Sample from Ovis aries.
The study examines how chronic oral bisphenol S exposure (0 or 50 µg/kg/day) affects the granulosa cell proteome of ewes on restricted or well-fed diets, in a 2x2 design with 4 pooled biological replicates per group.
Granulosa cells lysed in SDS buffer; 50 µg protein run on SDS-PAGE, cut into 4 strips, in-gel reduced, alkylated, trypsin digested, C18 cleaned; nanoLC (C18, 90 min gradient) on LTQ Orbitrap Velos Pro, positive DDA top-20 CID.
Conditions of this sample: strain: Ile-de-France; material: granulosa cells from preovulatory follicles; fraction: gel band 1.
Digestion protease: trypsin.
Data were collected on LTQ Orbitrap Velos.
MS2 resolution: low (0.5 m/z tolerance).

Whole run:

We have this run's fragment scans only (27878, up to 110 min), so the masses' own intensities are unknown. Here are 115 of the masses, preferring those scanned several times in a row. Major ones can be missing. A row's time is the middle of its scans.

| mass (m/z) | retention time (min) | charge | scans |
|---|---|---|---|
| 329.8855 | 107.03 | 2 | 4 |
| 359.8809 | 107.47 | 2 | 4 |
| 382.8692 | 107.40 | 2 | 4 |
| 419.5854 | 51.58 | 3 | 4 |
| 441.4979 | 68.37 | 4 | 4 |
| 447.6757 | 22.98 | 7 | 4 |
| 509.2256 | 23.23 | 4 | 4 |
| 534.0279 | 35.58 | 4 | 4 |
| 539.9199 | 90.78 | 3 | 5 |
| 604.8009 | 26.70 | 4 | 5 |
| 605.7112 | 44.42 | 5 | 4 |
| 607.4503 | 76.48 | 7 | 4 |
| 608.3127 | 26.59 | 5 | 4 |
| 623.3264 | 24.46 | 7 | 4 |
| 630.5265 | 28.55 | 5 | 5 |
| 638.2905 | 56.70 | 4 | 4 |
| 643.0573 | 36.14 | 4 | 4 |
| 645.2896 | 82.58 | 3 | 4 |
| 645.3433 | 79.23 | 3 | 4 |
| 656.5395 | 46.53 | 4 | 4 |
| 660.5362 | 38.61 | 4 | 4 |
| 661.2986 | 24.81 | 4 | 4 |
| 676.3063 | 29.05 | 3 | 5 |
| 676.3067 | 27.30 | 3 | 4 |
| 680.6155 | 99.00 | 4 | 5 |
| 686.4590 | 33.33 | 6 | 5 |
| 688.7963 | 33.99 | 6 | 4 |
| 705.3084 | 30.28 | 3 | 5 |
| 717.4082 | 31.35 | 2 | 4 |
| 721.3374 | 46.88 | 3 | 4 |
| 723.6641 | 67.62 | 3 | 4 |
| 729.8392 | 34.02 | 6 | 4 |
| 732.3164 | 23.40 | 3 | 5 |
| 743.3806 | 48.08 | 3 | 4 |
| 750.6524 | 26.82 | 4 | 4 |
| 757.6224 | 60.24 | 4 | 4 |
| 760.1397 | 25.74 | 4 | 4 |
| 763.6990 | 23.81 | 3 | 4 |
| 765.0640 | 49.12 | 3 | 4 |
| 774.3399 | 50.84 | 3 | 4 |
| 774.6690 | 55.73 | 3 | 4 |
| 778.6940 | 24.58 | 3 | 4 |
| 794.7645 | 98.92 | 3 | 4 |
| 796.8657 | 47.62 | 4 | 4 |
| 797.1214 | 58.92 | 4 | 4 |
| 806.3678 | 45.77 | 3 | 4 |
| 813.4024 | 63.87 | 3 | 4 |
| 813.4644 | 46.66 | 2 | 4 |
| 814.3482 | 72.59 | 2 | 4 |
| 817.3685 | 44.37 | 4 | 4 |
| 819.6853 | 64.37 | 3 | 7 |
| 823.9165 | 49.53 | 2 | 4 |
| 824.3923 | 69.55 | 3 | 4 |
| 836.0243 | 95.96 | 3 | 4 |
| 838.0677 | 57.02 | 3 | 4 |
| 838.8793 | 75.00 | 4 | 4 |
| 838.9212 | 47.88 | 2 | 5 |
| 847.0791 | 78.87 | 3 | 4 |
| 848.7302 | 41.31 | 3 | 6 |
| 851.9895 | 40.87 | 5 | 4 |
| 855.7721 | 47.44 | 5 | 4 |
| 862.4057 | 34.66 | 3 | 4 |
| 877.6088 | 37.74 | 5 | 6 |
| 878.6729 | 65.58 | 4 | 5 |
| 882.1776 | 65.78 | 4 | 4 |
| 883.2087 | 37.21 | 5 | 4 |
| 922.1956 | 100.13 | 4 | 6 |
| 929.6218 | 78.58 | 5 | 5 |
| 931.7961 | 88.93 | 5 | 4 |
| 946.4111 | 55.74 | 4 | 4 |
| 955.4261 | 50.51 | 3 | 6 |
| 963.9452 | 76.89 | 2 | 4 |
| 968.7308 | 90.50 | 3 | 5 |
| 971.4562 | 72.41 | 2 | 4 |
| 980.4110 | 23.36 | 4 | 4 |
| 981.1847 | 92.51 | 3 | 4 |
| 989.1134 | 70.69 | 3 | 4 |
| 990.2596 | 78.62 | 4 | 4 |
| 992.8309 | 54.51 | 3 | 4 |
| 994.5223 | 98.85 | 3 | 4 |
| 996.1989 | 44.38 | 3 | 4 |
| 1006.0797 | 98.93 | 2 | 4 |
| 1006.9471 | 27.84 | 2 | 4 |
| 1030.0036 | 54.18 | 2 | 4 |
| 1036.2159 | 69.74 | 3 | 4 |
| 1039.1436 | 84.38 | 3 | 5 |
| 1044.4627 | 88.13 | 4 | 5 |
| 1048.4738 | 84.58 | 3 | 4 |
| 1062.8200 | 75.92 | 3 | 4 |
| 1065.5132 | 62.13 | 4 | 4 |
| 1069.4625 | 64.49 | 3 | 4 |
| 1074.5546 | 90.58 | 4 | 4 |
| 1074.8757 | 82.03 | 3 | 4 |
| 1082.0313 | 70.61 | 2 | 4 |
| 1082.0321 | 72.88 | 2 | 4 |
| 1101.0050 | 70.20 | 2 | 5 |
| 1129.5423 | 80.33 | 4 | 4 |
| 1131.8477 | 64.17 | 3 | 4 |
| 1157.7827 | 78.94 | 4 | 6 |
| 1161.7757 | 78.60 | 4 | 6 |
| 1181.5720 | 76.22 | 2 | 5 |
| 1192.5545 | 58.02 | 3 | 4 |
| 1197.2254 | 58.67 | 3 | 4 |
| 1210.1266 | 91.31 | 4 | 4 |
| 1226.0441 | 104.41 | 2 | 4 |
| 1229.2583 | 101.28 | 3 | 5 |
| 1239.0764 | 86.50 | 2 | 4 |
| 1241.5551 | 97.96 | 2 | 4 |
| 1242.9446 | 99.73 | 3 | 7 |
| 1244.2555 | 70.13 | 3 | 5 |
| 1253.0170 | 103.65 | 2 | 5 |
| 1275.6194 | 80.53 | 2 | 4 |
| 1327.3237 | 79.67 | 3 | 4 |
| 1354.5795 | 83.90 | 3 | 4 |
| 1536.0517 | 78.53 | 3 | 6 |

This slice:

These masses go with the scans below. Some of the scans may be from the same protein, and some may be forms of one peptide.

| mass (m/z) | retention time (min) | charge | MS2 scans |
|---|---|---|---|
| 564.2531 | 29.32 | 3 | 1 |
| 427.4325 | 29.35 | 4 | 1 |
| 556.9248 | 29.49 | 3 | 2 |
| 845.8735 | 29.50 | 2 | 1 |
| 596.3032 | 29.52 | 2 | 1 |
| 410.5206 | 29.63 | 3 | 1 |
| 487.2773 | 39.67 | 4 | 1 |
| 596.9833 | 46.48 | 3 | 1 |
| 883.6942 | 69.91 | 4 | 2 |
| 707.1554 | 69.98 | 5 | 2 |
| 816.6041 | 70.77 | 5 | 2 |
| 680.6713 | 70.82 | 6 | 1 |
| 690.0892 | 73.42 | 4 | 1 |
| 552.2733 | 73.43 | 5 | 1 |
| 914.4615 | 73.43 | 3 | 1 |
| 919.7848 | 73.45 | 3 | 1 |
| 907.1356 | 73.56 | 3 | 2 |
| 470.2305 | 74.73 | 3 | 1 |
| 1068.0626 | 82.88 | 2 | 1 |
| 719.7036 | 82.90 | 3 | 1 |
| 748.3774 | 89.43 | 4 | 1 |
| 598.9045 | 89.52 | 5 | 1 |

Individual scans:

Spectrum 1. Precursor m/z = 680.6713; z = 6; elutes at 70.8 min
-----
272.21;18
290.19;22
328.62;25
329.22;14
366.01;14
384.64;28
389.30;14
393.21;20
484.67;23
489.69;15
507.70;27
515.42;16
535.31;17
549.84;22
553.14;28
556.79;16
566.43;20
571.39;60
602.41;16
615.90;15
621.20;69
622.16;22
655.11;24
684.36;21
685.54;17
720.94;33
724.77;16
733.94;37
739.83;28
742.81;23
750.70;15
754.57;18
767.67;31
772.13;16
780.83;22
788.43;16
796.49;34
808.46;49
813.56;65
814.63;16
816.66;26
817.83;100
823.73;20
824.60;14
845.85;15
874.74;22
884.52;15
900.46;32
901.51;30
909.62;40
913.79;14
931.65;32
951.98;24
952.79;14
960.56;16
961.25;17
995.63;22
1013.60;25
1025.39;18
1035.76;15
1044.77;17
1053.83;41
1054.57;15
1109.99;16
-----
Matched peaks:
290.19 y2 +DR
566.43 y4 +FE
808.46 y6 +NK
909.62 y7 +T
720.94 y18^3
571.39 b5
684.36 b6 +I
813.56 b7 +E
900.46 b8 +S
1013.60 b9 +L
874.74 b15^2
960.56 b17^2 +DG
1025.39 b18^2 +E
1053.83 b19^2 +G
272.21 y2-H2O
796.49 b7-NH3
995.63 b9-H2O
814.63 b7+i
Best hit: FAHTNIESLVNKYDDDGEGITLFRPSHLTNKFEDR - 0.99

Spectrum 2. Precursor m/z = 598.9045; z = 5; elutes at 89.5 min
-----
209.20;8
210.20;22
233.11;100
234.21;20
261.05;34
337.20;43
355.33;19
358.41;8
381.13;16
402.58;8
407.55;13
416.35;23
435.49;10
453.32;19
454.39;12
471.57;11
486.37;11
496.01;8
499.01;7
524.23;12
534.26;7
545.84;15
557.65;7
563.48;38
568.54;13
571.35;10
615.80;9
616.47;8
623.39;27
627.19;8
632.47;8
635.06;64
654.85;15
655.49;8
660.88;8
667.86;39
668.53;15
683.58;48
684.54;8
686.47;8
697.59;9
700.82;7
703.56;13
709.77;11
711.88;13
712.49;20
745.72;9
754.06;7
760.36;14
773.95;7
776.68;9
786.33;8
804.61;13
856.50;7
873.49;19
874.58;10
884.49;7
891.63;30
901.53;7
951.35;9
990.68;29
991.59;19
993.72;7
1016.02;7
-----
Matched peaks:
407.55 y3 +FLK
623.39 y5 +SE
760.36 y6 +H
416.35 y7^2 +A
635.06 y16^3
667.86 y17^3 +V
700.82 y18^3 +V
261.05 b2 +FI
804.61 b7
891.63 b8 +S
990.68 b9 +V
496.01 b9^2
1016.02 b18^2
873.49 b8-H2O
233.11 a2
874.58 b8-H2O+i
991.59 b9+i
Best hit: FINDKDASVVGFFKDLFSEAHSEFLK - 0.99

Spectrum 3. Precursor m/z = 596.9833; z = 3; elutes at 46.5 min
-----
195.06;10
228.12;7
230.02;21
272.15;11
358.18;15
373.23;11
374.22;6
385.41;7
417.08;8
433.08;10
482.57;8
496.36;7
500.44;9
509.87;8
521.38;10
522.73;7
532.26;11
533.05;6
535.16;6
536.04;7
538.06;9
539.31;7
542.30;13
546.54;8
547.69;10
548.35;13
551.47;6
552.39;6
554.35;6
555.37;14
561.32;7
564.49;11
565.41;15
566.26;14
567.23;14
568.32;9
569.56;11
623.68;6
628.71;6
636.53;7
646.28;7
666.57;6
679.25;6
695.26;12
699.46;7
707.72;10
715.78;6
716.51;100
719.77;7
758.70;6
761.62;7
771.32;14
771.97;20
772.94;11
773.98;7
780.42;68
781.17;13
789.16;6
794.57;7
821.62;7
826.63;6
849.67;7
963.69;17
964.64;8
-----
Matched peaks:
272.15 y2 +PR
496.36 y4 +SH
794.57 y7 +QVA
433.08 y8^2 +A
482.57 y9^2 +V
716.51 y14^2
780.42 y15^2 +Q
230.02 b2 +TQ
358.18 b3 +Q
Best hit: TQQPGLEAVAQVASHPR - 0.99

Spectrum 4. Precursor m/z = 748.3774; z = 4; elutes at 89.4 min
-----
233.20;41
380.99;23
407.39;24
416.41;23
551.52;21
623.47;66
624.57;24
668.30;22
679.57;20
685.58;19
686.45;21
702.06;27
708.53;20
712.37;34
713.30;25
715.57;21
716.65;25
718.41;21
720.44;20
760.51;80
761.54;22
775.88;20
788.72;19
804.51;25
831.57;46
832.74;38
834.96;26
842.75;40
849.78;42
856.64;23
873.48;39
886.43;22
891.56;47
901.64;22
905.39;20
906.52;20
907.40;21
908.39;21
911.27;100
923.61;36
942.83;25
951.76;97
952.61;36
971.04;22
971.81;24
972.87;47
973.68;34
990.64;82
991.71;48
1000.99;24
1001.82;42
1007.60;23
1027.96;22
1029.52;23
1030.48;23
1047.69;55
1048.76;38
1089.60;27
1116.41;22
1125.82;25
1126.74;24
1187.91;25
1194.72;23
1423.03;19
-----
The same neutral mass as scan 2, in a different charge state and at about the same time. Recurring here: scan 2's b7, b8, b9, y3, y5, y6 and y7^2.
Matched peaks:
407.39 y3 +FLK
623.47 y5 +SE
760.51 y6 +H
380.99 y6^2
831.57 y7 +A
416.41 y7^2
1047.69 y9 +SE
1194.72 y10 +F
849.78 y14^2
951.76 y16^2 +GF
1000.99 y17^2 +V
804.51 b7
891.56 b8 +S
990.64 b9 +V
1089.60 b10 +V
842.75 b15^2
972.87 b17^2 +LF
1116.41 b20^2 +SEA
1423.03 b25^2
1029.52 y9-H2O
233.20 a2
775.88 y13^2 or b14-H2O^2
911.27 b24^3 or y24^3
624.57 y5+i
761.54 y6+i
991.71 b9+i
1048.76 y9+i
Best hit: FINDKDASVVGFFKDLFSEAHSEFLK - 0.99

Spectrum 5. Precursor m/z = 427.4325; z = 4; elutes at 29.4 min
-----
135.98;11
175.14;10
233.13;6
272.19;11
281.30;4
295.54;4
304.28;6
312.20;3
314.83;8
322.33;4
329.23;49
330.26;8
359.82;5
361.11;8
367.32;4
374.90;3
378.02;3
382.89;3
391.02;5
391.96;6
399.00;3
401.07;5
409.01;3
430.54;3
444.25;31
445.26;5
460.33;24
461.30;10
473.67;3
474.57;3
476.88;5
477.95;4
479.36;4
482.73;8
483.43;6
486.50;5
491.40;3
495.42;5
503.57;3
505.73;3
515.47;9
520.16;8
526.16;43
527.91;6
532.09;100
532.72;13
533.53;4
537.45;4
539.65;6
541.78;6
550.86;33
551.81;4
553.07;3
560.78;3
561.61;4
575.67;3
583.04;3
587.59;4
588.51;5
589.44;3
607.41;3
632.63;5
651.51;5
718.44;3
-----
Matched peaks:
175.14 y1 +R
272.19 y2 +P
329.23 y3 +G
444.25 y4 +D
532.09 y14^3
515.47 b9^2
550.86 b10^2 +A
312.20 y3-NH3
135.98 immonium Y
445.26 y4+i
Best hit: IFRDGEESGAYDGPR, carrying a calcium ion in place of two protons (+37.947 Da) at an undetermined site - 0.90

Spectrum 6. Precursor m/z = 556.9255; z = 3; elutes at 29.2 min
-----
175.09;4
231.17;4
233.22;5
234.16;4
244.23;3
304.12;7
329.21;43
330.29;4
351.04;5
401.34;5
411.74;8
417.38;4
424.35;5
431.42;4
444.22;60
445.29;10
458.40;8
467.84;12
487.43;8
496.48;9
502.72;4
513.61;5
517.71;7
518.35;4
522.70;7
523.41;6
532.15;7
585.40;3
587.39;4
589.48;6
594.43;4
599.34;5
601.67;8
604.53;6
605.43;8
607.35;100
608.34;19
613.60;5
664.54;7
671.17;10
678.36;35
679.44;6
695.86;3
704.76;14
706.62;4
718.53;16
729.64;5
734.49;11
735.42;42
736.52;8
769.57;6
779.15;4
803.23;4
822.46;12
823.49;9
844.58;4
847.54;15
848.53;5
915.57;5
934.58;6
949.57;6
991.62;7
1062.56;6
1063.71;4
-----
Relative to scan 5, this peptide measures about 37.95 Da lighter. Recurring here: that scan's y3 and y4. Shifted by that mass, divided by the ion's charge: scan 5's b9^2 to 496.48.
Matched peaks:
329.21 y3 +GPR
444.22 y4 +D
607.35 y5 +Y
678.36 y6 +A
735.42 y7 +G
822.46 y8 +S
411.74 y8^2
704.76 y13^2
417.38 b3 +IFR
718.53 b6 +DGE
847.54 b7 +E
424.35 b7^2
934.58 b8 +S
467.84 b8^2
991.62 b9 +G
496.48 b9^2
1062.56 b10 +A
671.17 b12^2 +YD
233.22 a2
445.29 y4+i
608.34 y5+i
679.44 y6+i
736.52 y7+i
848.53 b7+i
1063.71 b10+i
Best hit: IFRDGEESGAYDGPR - 0.99

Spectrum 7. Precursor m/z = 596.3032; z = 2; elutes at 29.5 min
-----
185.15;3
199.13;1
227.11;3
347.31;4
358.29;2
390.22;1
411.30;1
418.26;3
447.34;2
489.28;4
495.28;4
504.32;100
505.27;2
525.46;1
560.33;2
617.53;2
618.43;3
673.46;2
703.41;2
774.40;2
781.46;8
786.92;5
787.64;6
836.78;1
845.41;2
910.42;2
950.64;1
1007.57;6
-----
Matched peaks:
347.31 y3 +ATR
418.26 y4 +A
489.28 y5 +A
618.43 y6 +E
781.46 y7 +Y
1007.57 y9 +PE
504.32 y9^2
185.15 b2 +LA
411.30 b4 +PE
774.40 b7 +YEA
845.41 b8 +A
495.28 y9-H2O^2
Best hit: LAPEYEAAATR - 0.99

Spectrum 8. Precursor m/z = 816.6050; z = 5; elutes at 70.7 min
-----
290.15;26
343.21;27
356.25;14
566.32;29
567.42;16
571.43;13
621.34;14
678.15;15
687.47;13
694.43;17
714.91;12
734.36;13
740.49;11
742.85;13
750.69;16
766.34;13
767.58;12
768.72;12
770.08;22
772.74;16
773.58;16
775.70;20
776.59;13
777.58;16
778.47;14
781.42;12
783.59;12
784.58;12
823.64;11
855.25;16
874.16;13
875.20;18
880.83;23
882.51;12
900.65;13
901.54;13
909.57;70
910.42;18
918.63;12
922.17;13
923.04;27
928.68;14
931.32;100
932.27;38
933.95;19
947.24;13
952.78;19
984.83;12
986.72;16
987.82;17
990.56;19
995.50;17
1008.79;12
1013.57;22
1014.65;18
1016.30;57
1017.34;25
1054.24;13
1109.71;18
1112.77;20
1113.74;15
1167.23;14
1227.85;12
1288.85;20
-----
Same neutral mass as scan 1, at another charge and at about the same time. The peaks in common include scan 1's b9, y2, y4 and y7.
Matched peaks:
290.15 y2 +DR
566.32 y4 +FE
694.43 y5 +K
909.57 y7 +TN
931.32 y15^2
987.82 y16^2 +I
1016.30 y17^2 +G
356.25 b3 +FAH
1013.57 b9
1112.77 b10 +V
882.51 b8-H2O
910.42 y7+i
1014.65 b9+i
1113.74 b10+i
Best hit: FAHTNIESLVNKYDDDGEGITLFRPSHLTNKFEDR - 0.99

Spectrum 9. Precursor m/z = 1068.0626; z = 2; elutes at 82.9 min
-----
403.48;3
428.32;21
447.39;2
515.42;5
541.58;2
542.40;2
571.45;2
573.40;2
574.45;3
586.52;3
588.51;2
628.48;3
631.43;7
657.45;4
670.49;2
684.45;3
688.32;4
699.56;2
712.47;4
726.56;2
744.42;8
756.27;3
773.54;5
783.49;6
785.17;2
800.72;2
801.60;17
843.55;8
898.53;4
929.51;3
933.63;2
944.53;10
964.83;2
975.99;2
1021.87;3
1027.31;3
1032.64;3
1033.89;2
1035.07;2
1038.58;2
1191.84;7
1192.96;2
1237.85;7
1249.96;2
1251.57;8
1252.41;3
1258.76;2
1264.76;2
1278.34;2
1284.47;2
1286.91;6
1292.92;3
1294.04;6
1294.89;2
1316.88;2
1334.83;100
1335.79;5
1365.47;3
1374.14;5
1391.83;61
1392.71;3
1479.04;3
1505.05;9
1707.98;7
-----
Matched peaks:
428.32 y4
657.45 y7 +GGD
843.55 y9 +GE
944.53 y10 +T
1237.85 y13 +PPV
1334.83 y14 +P
1391.83 y15 +G
1505.05 y16 +L
1032.64 y21^2
631.43 b6
744.42 b7 +L
801.60 b8 +G
898.53 b9 +P
1191.84 b12 +PPV
1292.92 b13 +T
1479.04 b15 +GE
1707.98 b18 +GGD
542.40 b5-H2O
726.56 b7-H2O
783.49 b8-H2O
773.54 a8
1192.96 b12+i
1335.79 y14+i
1392.71 y15+i
Best hit: ALFLDALGPPPVTGEGGDPGVR - 0.90

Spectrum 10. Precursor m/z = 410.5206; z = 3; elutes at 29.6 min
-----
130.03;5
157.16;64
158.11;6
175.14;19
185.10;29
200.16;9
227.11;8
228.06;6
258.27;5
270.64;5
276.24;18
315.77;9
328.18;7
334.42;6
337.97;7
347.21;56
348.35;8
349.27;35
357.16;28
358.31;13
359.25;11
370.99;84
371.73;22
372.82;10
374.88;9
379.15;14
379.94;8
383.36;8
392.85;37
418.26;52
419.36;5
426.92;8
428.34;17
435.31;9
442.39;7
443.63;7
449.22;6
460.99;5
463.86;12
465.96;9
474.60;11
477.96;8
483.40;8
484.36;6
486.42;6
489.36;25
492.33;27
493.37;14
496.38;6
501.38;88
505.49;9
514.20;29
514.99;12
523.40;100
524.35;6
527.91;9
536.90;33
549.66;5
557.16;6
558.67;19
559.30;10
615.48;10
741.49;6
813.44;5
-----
Compared with scan 7, this peptide measures about 37.95 Da heavier. Recurring here: that scan's b2, y3, y4 and y5. Shifted by that mass, divided by the ion's charge: scan 7's y9^2 to 523.40.
Matched peaks:
175.14 y1 +R
276.24 y2 +T
347.21 y3 +A
418.26 y4 +A
489.36 y5 +A
474.60 y8^2 +EYE[Cation:Ca]
523.40 y9^2 +P
558.67 y10^2 +A
185.10 b2 +LA
370.99 b6^2
442.39 b8^2 +AA
477.96 b9^2 +A
258.27 y2-H2O
157.16 a2 or y1-H2O
419.36 y4+i
Best hit: LAPEYEAAATR, carrying a calcium ion in place of two protons (+37.947 Da) at an undetermined site - 0.90

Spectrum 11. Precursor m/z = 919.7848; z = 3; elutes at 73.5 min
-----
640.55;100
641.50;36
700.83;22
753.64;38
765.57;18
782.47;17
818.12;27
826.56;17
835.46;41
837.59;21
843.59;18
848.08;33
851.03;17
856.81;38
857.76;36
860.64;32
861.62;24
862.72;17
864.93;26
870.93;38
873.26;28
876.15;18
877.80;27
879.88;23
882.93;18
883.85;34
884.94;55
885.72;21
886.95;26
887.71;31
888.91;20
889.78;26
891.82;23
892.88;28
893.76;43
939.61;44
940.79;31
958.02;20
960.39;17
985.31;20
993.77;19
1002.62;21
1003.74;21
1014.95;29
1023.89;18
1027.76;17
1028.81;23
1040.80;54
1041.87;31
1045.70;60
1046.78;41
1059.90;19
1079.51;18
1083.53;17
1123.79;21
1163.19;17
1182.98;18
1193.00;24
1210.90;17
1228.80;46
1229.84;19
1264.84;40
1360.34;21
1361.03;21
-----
Matched peaks:
640.55 y6
753.64 y7 +I
939.61 y9 +GE
1040.80 y10 +T
1228.80 y12 +ST
958.02 y18^2
1014.95 y19^2 +L
1264.84 y23^2
843.59 b7
1083.53 b9 +SD[Cation:Ca]
1059.90 b19^2
1123.79 y11-H2O
826.56 b7-NH3
765.57 b13^2 or y21^3
641.50 y6+i
940.79 y9+i
1041.87 y10+i
1229.84 y12+i
Best hit: KTFSHELSDFGLESTTGEIPVVAVR, carrying a calcium ion in place of two protons (+37.947 Da) at an undetermined site - 0.90

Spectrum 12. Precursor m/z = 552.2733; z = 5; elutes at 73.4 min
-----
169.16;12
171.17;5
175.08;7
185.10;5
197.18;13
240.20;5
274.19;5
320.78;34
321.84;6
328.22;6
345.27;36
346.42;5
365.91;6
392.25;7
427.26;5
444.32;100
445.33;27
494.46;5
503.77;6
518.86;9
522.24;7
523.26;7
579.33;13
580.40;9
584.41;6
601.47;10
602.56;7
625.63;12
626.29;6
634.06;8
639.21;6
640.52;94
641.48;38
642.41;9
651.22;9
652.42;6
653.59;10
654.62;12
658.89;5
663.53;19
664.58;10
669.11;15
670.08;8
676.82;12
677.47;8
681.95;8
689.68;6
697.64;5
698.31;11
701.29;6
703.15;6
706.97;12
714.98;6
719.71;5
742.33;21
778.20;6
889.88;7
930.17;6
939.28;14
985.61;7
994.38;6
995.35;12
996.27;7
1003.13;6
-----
Matched peaks:
175.08 y1 +R
274.19 y2 +V
345.27 y3 +A
444.32 y4 +V
640.52 y6 +PV
320.78 y6^2
698.31 y13^2
601.47 b5
365.91 b6^2 +E
625.63 b11^2
681.95 b12^2 +L
1003.13 b18^2
669.11 b18^3
706.97 b19^3 +I
328.22 y3-NH3
427.26 y4-NH3
584.41 b5-NH3
445.33 y4+i
641.48 y6+i
Best hit: KTFSHELSDFGLESTTGEIPVVAVR and a calcium ion in place of two protons (+37.947 Da), position not fixed by the fragments - 0.90

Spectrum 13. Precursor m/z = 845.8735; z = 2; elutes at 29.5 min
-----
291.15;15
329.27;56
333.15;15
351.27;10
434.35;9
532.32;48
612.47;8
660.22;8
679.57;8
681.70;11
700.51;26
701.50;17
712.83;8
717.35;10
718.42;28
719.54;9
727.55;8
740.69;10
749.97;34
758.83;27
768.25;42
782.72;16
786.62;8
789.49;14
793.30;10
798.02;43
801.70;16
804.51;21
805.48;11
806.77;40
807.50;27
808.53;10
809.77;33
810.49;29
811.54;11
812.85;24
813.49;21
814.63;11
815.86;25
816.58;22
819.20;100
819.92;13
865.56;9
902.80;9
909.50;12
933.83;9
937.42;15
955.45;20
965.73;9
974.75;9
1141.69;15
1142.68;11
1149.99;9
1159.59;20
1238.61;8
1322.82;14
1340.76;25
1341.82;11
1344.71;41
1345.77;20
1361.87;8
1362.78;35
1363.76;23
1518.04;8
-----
Matched peaks:
329.27 y3 +GPR
1159.59 y11
789.49 y14^2 +FRD
532.32 b4
718.42 b6 +GE
1362.78 b12
955.45 y9-H2O
1344.71 b12-H2O
700.51 b6-H2O or y6
719.54 b6+i
1345.77 b12-H2O+i
1363.76 b12+i
Best hit: IFRDGEESGAYDGPR with a sodium ion in place of a proton (+21.982 Da) (unlocalised) - 0.35

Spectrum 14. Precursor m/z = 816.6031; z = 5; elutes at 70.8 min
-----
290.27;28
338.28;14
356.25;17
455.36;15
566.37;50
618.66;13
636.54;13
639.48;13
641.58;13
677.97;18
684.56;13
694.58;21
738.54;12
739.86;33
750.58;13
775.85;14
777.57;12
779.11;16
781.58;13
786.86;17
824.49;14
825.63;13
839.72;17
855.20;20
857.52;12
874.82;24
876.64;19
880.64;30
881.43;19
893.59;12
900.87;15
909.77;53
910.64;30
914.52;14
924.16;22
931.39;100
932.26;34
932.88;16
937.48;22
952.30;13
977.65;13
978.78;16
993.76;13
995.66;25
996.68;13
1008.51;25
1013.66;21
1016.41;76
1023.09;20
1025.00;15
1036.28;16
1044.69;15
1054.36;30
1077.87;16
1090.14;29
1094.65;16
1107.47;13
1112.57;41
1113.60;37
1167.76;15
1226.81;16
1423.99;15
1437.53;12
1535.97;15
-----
Same neutral mass as scan 1, in a different charge state and at about the same time. Shared peaks include scan 1's b6, b9, b15^2, b18^2, y2, y4 and y7.
Matched peaks:
290.27 y2 +DR
566.37 y4 +FE
694.58 y5 +K
909.77 y7 +TN
455.36 y7^2
880.64 y14^2
931.39 y15^2 +T
1016.41 y17^2 +GI
739.86 y19^3 +GE
356.25 b3 +FAH
684.56 b6 +TNI
1013.66 b9 +ESL
1112.57 b10 +V
1226.81 b11 +N
874.82 b15^2
1025.00 b18^2 +DGE
338.28 b3-H2O
995.66 b9-H2O
1094.65 b10-H2O
1044.69 b19-H2O^2
750.58 y12^2 or b13-H2O^2
910.64 y7+i
996.68 b9-H2O+i
Best hit: FAHTNIESLVNKYDDDGEGITLFRPSHLTNKFEDR - 0.99

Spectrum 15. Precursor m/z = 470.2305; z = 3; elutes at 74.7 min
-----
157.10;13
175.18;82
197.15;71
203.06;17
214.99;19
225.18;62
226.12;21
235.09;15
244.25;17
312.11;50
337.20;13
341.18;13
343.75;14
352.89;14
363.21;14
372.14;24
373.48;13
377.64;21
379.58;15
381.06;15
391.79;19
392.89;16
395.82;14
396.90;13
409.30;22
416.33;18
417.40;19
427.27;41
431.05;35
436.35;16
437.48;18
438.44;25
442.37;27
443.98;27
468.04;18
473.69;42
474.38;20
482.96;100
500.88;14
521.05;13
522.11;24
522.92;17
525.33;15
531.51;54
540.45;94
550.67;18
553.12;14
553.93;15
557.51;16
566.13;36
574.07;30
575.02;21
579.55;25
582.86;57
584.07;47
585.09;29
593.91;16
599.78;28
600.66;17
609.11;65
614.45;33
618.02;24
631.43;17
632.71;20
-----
Matched peaks: nothing assigned
Best hit: none found

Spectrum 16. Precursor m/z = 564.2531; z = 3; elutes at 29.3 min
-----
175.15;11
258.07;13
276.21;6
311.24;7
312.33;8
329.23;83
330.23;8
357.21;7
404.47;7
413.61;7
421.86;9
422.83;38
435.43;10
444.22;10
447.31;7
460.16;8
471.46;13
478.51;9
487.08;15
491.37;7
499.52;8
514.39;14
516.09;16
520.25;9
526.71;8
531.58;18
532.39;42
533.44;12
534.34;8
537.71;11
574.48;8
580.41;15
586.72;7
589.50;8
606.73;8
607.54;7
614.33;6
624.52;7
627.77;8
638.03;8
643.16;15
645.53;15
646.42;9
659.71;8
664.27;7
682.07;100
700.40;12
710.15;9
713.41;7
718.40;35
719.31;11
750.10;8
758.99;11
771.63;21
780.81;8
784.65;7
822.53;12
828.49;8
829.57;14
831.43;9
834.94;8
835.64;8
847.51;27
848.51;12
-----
Matched peaks: nothing assigned
Best hit: not identified

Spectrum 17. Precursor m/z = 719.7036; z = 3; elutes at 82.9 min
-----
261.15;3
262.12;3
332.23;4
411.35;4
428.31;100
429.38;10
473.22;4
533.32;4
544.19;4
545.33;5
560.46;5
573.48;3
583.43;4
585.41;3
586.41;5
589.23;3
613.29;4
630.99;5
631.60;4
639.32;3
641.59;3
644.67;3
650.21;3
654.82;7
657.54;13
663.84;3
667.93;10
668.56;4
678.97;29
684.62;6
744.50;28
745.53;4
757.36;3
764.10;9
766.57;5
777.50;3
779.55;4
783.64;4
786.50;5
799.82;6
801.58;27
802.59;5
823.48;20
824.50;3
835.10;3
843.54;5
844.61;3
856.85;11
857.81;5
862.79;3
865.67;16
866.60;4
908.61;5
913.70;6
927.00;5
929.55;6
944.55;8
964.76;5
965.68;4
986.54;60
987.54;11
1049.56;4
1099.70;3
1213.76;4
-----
Matched peaks: nothing assigned
Best hit: unknown

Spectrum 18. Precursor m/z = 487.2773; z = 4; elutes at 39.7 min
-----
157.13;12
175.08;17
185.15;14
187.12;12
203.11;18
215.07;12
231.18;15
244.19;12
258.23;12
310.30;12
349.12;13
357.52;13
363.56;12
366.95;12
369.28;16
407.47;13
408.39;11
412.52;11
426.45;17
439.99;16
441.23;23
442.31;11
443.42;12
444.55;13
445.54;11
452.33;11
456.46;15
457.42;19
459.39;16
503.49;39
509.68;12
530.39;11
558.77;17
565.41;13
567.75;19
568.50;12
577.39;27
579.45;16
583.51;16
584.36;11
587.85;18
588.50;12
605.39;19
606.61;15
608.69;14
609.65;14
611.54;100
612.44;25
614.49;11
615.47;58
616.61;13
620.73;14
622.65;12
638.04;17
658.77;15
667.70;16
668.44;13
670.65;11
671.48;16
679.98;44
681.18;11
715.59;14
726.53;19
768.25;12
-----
Matched peaks:
577.39 y5
503.49 y9^2
567.75 y10^2 +E
611.54 y11^2 +S
768.25 y14^2 +VTL
185.15 b2 +SP
157.13 a2
Best hit: SPVKVTLSEGPHHVALFK - 0.99

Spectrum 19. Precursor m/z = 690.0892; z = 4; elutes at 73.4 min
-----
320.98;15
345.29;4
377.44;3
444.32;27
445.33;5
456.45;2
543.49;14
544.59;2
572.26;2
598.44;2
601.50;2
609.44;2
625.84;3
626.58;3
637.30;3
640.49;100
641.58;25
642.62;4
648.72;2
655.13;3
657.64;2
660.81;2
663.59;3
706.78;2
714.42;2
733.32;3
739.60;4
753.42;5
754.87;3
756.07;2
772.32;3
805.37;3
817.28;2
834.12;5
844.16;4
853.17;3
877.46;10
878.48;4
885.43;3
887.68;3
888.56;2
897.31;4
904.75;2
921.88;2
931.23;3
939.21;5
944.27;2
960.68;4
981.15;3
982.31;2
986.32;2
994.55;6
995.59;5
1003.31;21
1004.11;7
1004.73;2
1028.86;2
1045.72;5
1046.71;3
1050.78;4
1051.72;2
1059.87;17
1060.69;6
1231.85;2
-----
The same neutral mass as scan 12, in a different charge state and at about the same time. Shared peaks include that scan's b5, b18^2, y3, y4, y6 and y6^2.
Matched peaks:
345.29 y3 +AVR
444.32 y4 +V
543.49 y5 +V
640.49 y6 +P
320.98 y6^2
753.42 y7 +I
877.46 y24^3
601.50 b5
1003.31 b18^2
1059.87 b19^2 +I
445.33 y4+i
544.59 y5+i
641.58 y6+i
Best hit: KTFSHELSDFGLESTTGEIPVVAVR with a calcium ion in place of two protons (+37.947 Da); the site is not settled - 0.90

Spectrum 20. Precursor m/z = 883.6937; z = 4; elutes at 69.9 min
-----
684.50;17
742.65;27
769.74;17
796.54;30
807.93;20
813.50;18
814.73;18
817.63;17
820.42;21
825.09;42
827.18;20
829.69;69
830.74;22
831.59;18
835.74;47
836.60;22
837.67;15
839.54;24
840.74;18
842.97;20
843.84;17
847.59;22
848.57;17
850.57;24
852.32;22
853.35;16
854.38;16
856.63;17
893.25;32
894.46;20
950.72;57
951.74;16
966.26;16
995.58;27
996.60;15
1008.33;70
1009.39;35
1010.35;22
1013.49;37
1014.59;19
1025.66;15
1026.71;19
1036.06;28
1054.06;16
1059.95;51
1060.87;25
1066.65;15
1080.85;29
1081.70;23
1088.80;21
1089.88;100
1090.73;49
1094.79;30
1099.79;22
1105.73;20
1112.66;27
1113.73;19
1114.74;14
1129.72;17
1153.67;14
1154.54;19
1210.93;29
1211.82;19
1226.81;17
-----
Relative to scan 14, the neutral mass is about 547.23 Da lighter. Recurring here: that scan's b6, b9, b10 and b11.
Matched peaks:
796.54 y7
1099.79 y9 +FR
835.74 y15^2
893.25 y16^2 +D
950.72 y17^2 +D
1008.33 y18^2 +D
1089.88 y19^2 +Y
1153.67 y20^2 +K
1210.93 y21^2 +N
1059.95 y28^3
684.50 b6
813.50 b7 +E
1013.49 b9 +SL
1112.66 b10 +V
1226.81 b11 +N
995.58 b9-H2O
996.60 b9-H2O+i
1014.59 b9+i
1113.73 b10+i
Best hit: FAHTNIESLVNKYDDDGEGITLFRPSHLTNK - 0.99

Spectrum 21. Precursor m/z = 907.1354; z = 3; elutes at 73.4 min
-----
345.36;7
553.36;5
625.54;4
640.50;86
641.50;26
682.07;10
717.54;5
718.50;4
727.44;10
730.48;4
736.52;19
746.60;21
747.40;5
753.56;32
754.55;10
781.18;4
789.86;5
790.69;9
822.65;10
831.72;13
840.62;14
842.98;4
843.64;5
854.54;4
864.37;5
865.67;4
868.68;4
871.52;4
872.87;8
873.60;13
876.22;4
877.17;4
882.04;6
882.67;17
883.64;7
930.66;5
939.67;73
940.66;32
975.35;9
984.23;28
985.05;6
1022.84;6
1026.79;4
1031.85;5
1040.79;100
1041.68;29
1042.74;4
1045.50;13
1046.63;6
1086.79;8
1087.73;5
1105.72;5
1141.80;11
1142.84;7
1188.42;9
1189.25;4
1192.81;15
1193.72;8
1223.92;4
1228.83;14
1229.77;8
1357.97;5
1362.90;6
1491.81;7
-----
Relative to scan 19, this peptide measures about 37.94 Da lighter. The peaks in common include that scan's y3, y6 and y7. Moved by the same mass, divided by the ion's charge: scan 19's b18^2 to 984.23.
Matched peaks:
345.36 y3 +AVR
640.50 y6 +PVV
753.56 y7 +I
882.67 y8 +E
939.67 y9 +G
1141.80 y11 +TT
1228.83 y12 +S
1357.97 y13 +E
730.48 b6
843.64 b7 +L
930.66 b8 +S
1045.50 b9 +D
1192.81 b10 +F
625.54 b11^2 +G
1362.90 b12 +L
682.07 b12^2
1491.81 b13 +E
746.60 b13^2
840.62 b15^2 +ST
984.23 b18^2 +TGE
1188.42 b22^2
1223.92 b23^2 +A
865.67 y8-NH3
831.72 b15-H2O^2
882.04 b16-H2O^2
975.35 b18-H2O^2
1040.79 y10 or b19^2
641.50 y6+i
754.55 y7+i
883.64 y8+i
940.66 y9+i
1046.63 b9+i
1142.84 y11+i
1193.72 b10+i
1229.77 y12+i
Best hit: KTFSHELSDFGLESTTGEIPVVAVR - 0.99

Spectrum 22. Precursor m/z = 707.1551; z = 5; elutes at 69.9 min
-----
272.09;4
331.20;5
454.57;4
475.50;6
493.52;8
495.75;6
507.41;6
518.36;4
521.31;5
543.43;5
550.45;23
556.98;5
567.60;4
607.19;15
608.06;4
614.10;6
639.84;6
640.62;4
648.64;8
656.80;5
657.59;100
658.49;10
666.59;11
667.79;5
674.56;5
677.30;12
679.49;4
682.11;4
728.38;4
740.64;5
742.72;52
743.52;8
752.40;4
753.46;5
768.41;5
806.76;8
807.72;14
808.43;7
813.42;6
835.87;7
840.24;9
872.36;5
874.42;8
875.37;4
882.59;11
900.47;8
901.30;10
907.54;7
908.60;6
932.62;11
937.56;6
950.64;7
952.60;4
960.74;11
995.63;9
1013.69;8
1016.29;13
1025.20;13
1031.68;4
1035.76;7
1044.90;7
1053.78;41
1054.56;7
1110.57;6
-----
Relative to scan 14, the neutral mass is about 547.24 Da lighter. Recurring here: that scan's b15^2 and b18^2. Shifted by that mass, divided by the ion's charge: that scan's y14^2 to 607.19 (y10^2 here), y15^2 to 657.59 (y11^2 here), y17^2 to 742.72 (y13^2 here).
Matched peaks:
952.60 y8
550.45 y9^2 +F
607.19 y10^2 +L
657.59 y11^2 +T
742.72 y13^2 +GI
950.64 y17^2
813.42 b7
900.47 b8 +S
874.42 b15^2
960.74 b17^2 +DG
1025.20 b18^2 +E
1053.78 b19^2 +G
901.30 y24-H2O^3
995.63 b9-H2O
Best hit: FAHTNIESLVNKYDDDGEGITLFRPSHLTNK - 0.99

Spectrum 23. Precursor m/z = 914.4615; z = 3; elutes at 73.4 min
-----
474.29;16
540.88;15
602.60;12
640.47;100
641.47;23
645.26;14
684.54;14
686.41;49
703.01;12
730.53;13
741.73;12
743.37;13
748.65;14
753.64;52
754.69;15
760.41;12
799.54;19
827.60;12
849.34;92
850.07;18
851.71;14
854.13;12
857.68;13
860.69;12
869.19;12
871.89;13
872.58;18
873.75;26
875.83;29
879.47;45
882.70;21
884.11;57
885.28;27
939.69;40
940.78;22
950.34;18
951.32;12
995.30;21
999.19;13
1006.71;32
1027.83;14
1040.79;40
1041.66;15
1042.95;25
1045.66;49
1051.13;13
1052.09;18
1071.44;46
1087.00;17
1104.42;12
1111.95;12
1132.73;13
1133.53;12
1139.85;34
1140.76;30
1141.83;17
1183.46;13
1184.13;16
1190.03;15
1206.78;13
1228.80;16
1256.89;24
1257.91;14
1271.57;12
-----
Matched peaks: nothing assigned
Best hit: unknown

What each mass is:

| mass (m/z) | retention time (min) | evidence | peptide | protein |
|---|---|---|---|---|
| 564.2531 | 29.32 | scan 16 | unassigned | - |
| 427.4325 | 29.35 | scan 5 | IFRDGEESGAYDGPR with a calcium ion in place of two protons (+37.947 Da) (unlocalised) | PDIA3 |
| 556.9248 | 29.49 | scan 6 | IFRDGEESGAYDGPR | PDIA3 |
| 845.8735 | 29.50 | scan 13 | IFRDGEESGAYDGPR with a sodium ion in place of a proton (+21.982 Da) (unlocalised) (only a guess) | PDIA3, if the peptide is right |
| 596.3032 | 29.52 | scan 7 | LAPEYEAAATR | PDIA3 |
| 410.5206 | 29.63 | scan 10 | LAPEYEAAATR with a calcium ion in place of two protons (+37.947 Da) (unlocalised) | PDIA3 |
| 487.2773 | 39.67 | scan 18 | SPVKVTLSEGPHHVALFK | OPA1 |
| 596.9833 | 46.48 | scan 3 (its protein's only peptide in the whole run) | TQQPGLEAVAQVASHPR | alpha-1,2-Mannosidase (A0A836D9E2) (rests on one peptide) |
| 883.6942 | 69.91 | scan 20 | FAHTNIESLVNKYDDDGEGITLFRPSHLTNK | PDIA3 |
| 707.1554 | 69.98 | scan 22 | FAHTNIESLVNKYDDDGEGITLFRPSHLTNK | PDIA3 |
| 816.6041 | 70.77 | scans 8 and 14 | FAHTNIESLVNKYDDDGEGITLFRPSHLTNKFEDR | PDIA3 |
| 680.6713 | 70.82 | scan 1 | FAHTNIESLVNKYDDDGEGITLFRPSHLTNKFEDR | PDIA3 |
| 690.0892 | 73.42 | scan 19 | KTFSHELSDFGLESTTGEIPVVAVR with a calcium ion in place of two protons (+37.947 Da) (unlocalised) | PDIA3 |
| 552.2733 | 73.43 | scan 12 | KTFSHELSDFGLESTTGEIPVVAVR with a calcium ion in place of two protons (+37.947 Da); the site is not settled | PDIA3 |
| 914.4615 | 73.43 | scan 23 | unassigned | - |
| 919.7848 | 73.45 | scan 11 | KTFSHELSDFGLESTTGEIPVVAVR and a calcium ion in place of two protons (+37.947 Da), position not fixed by the fragments | PDIA3 |
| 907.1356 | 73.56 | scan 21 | KTFSHELSDFGLESTTGEIPVVAVR | PDIA3 |
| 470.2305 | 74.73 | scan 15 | unassigned | - |
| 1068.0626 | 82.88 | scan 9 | ALFLDALGPPPVTGEGGDPGVR | Inhibin alpha chain (A0A836D6Z0) |
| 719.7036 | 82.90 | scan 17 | unassigned | - |
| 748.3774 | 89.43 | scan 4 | FINDKDASVVGFFKDLFSEAHSEFLK | PDIA3 |
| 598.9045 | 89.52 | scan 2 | FINDKDASVVGFFKDLFSEAHSEFLK | PDIA3 |

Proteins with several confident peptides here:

- Scans 1, 2, 4, 5, 6, 7, 8, 10, 11, 12, 14, 19, 20, 21 and 22: 6 peptides of Protein disulfide isomerase family A member 3 (PDIA3, A0AC11CY82). These scans cover residues 63-73, 105-119, 148-173, 184-218 and 305-329 of its 512 residues. Scan 13 may belong here too.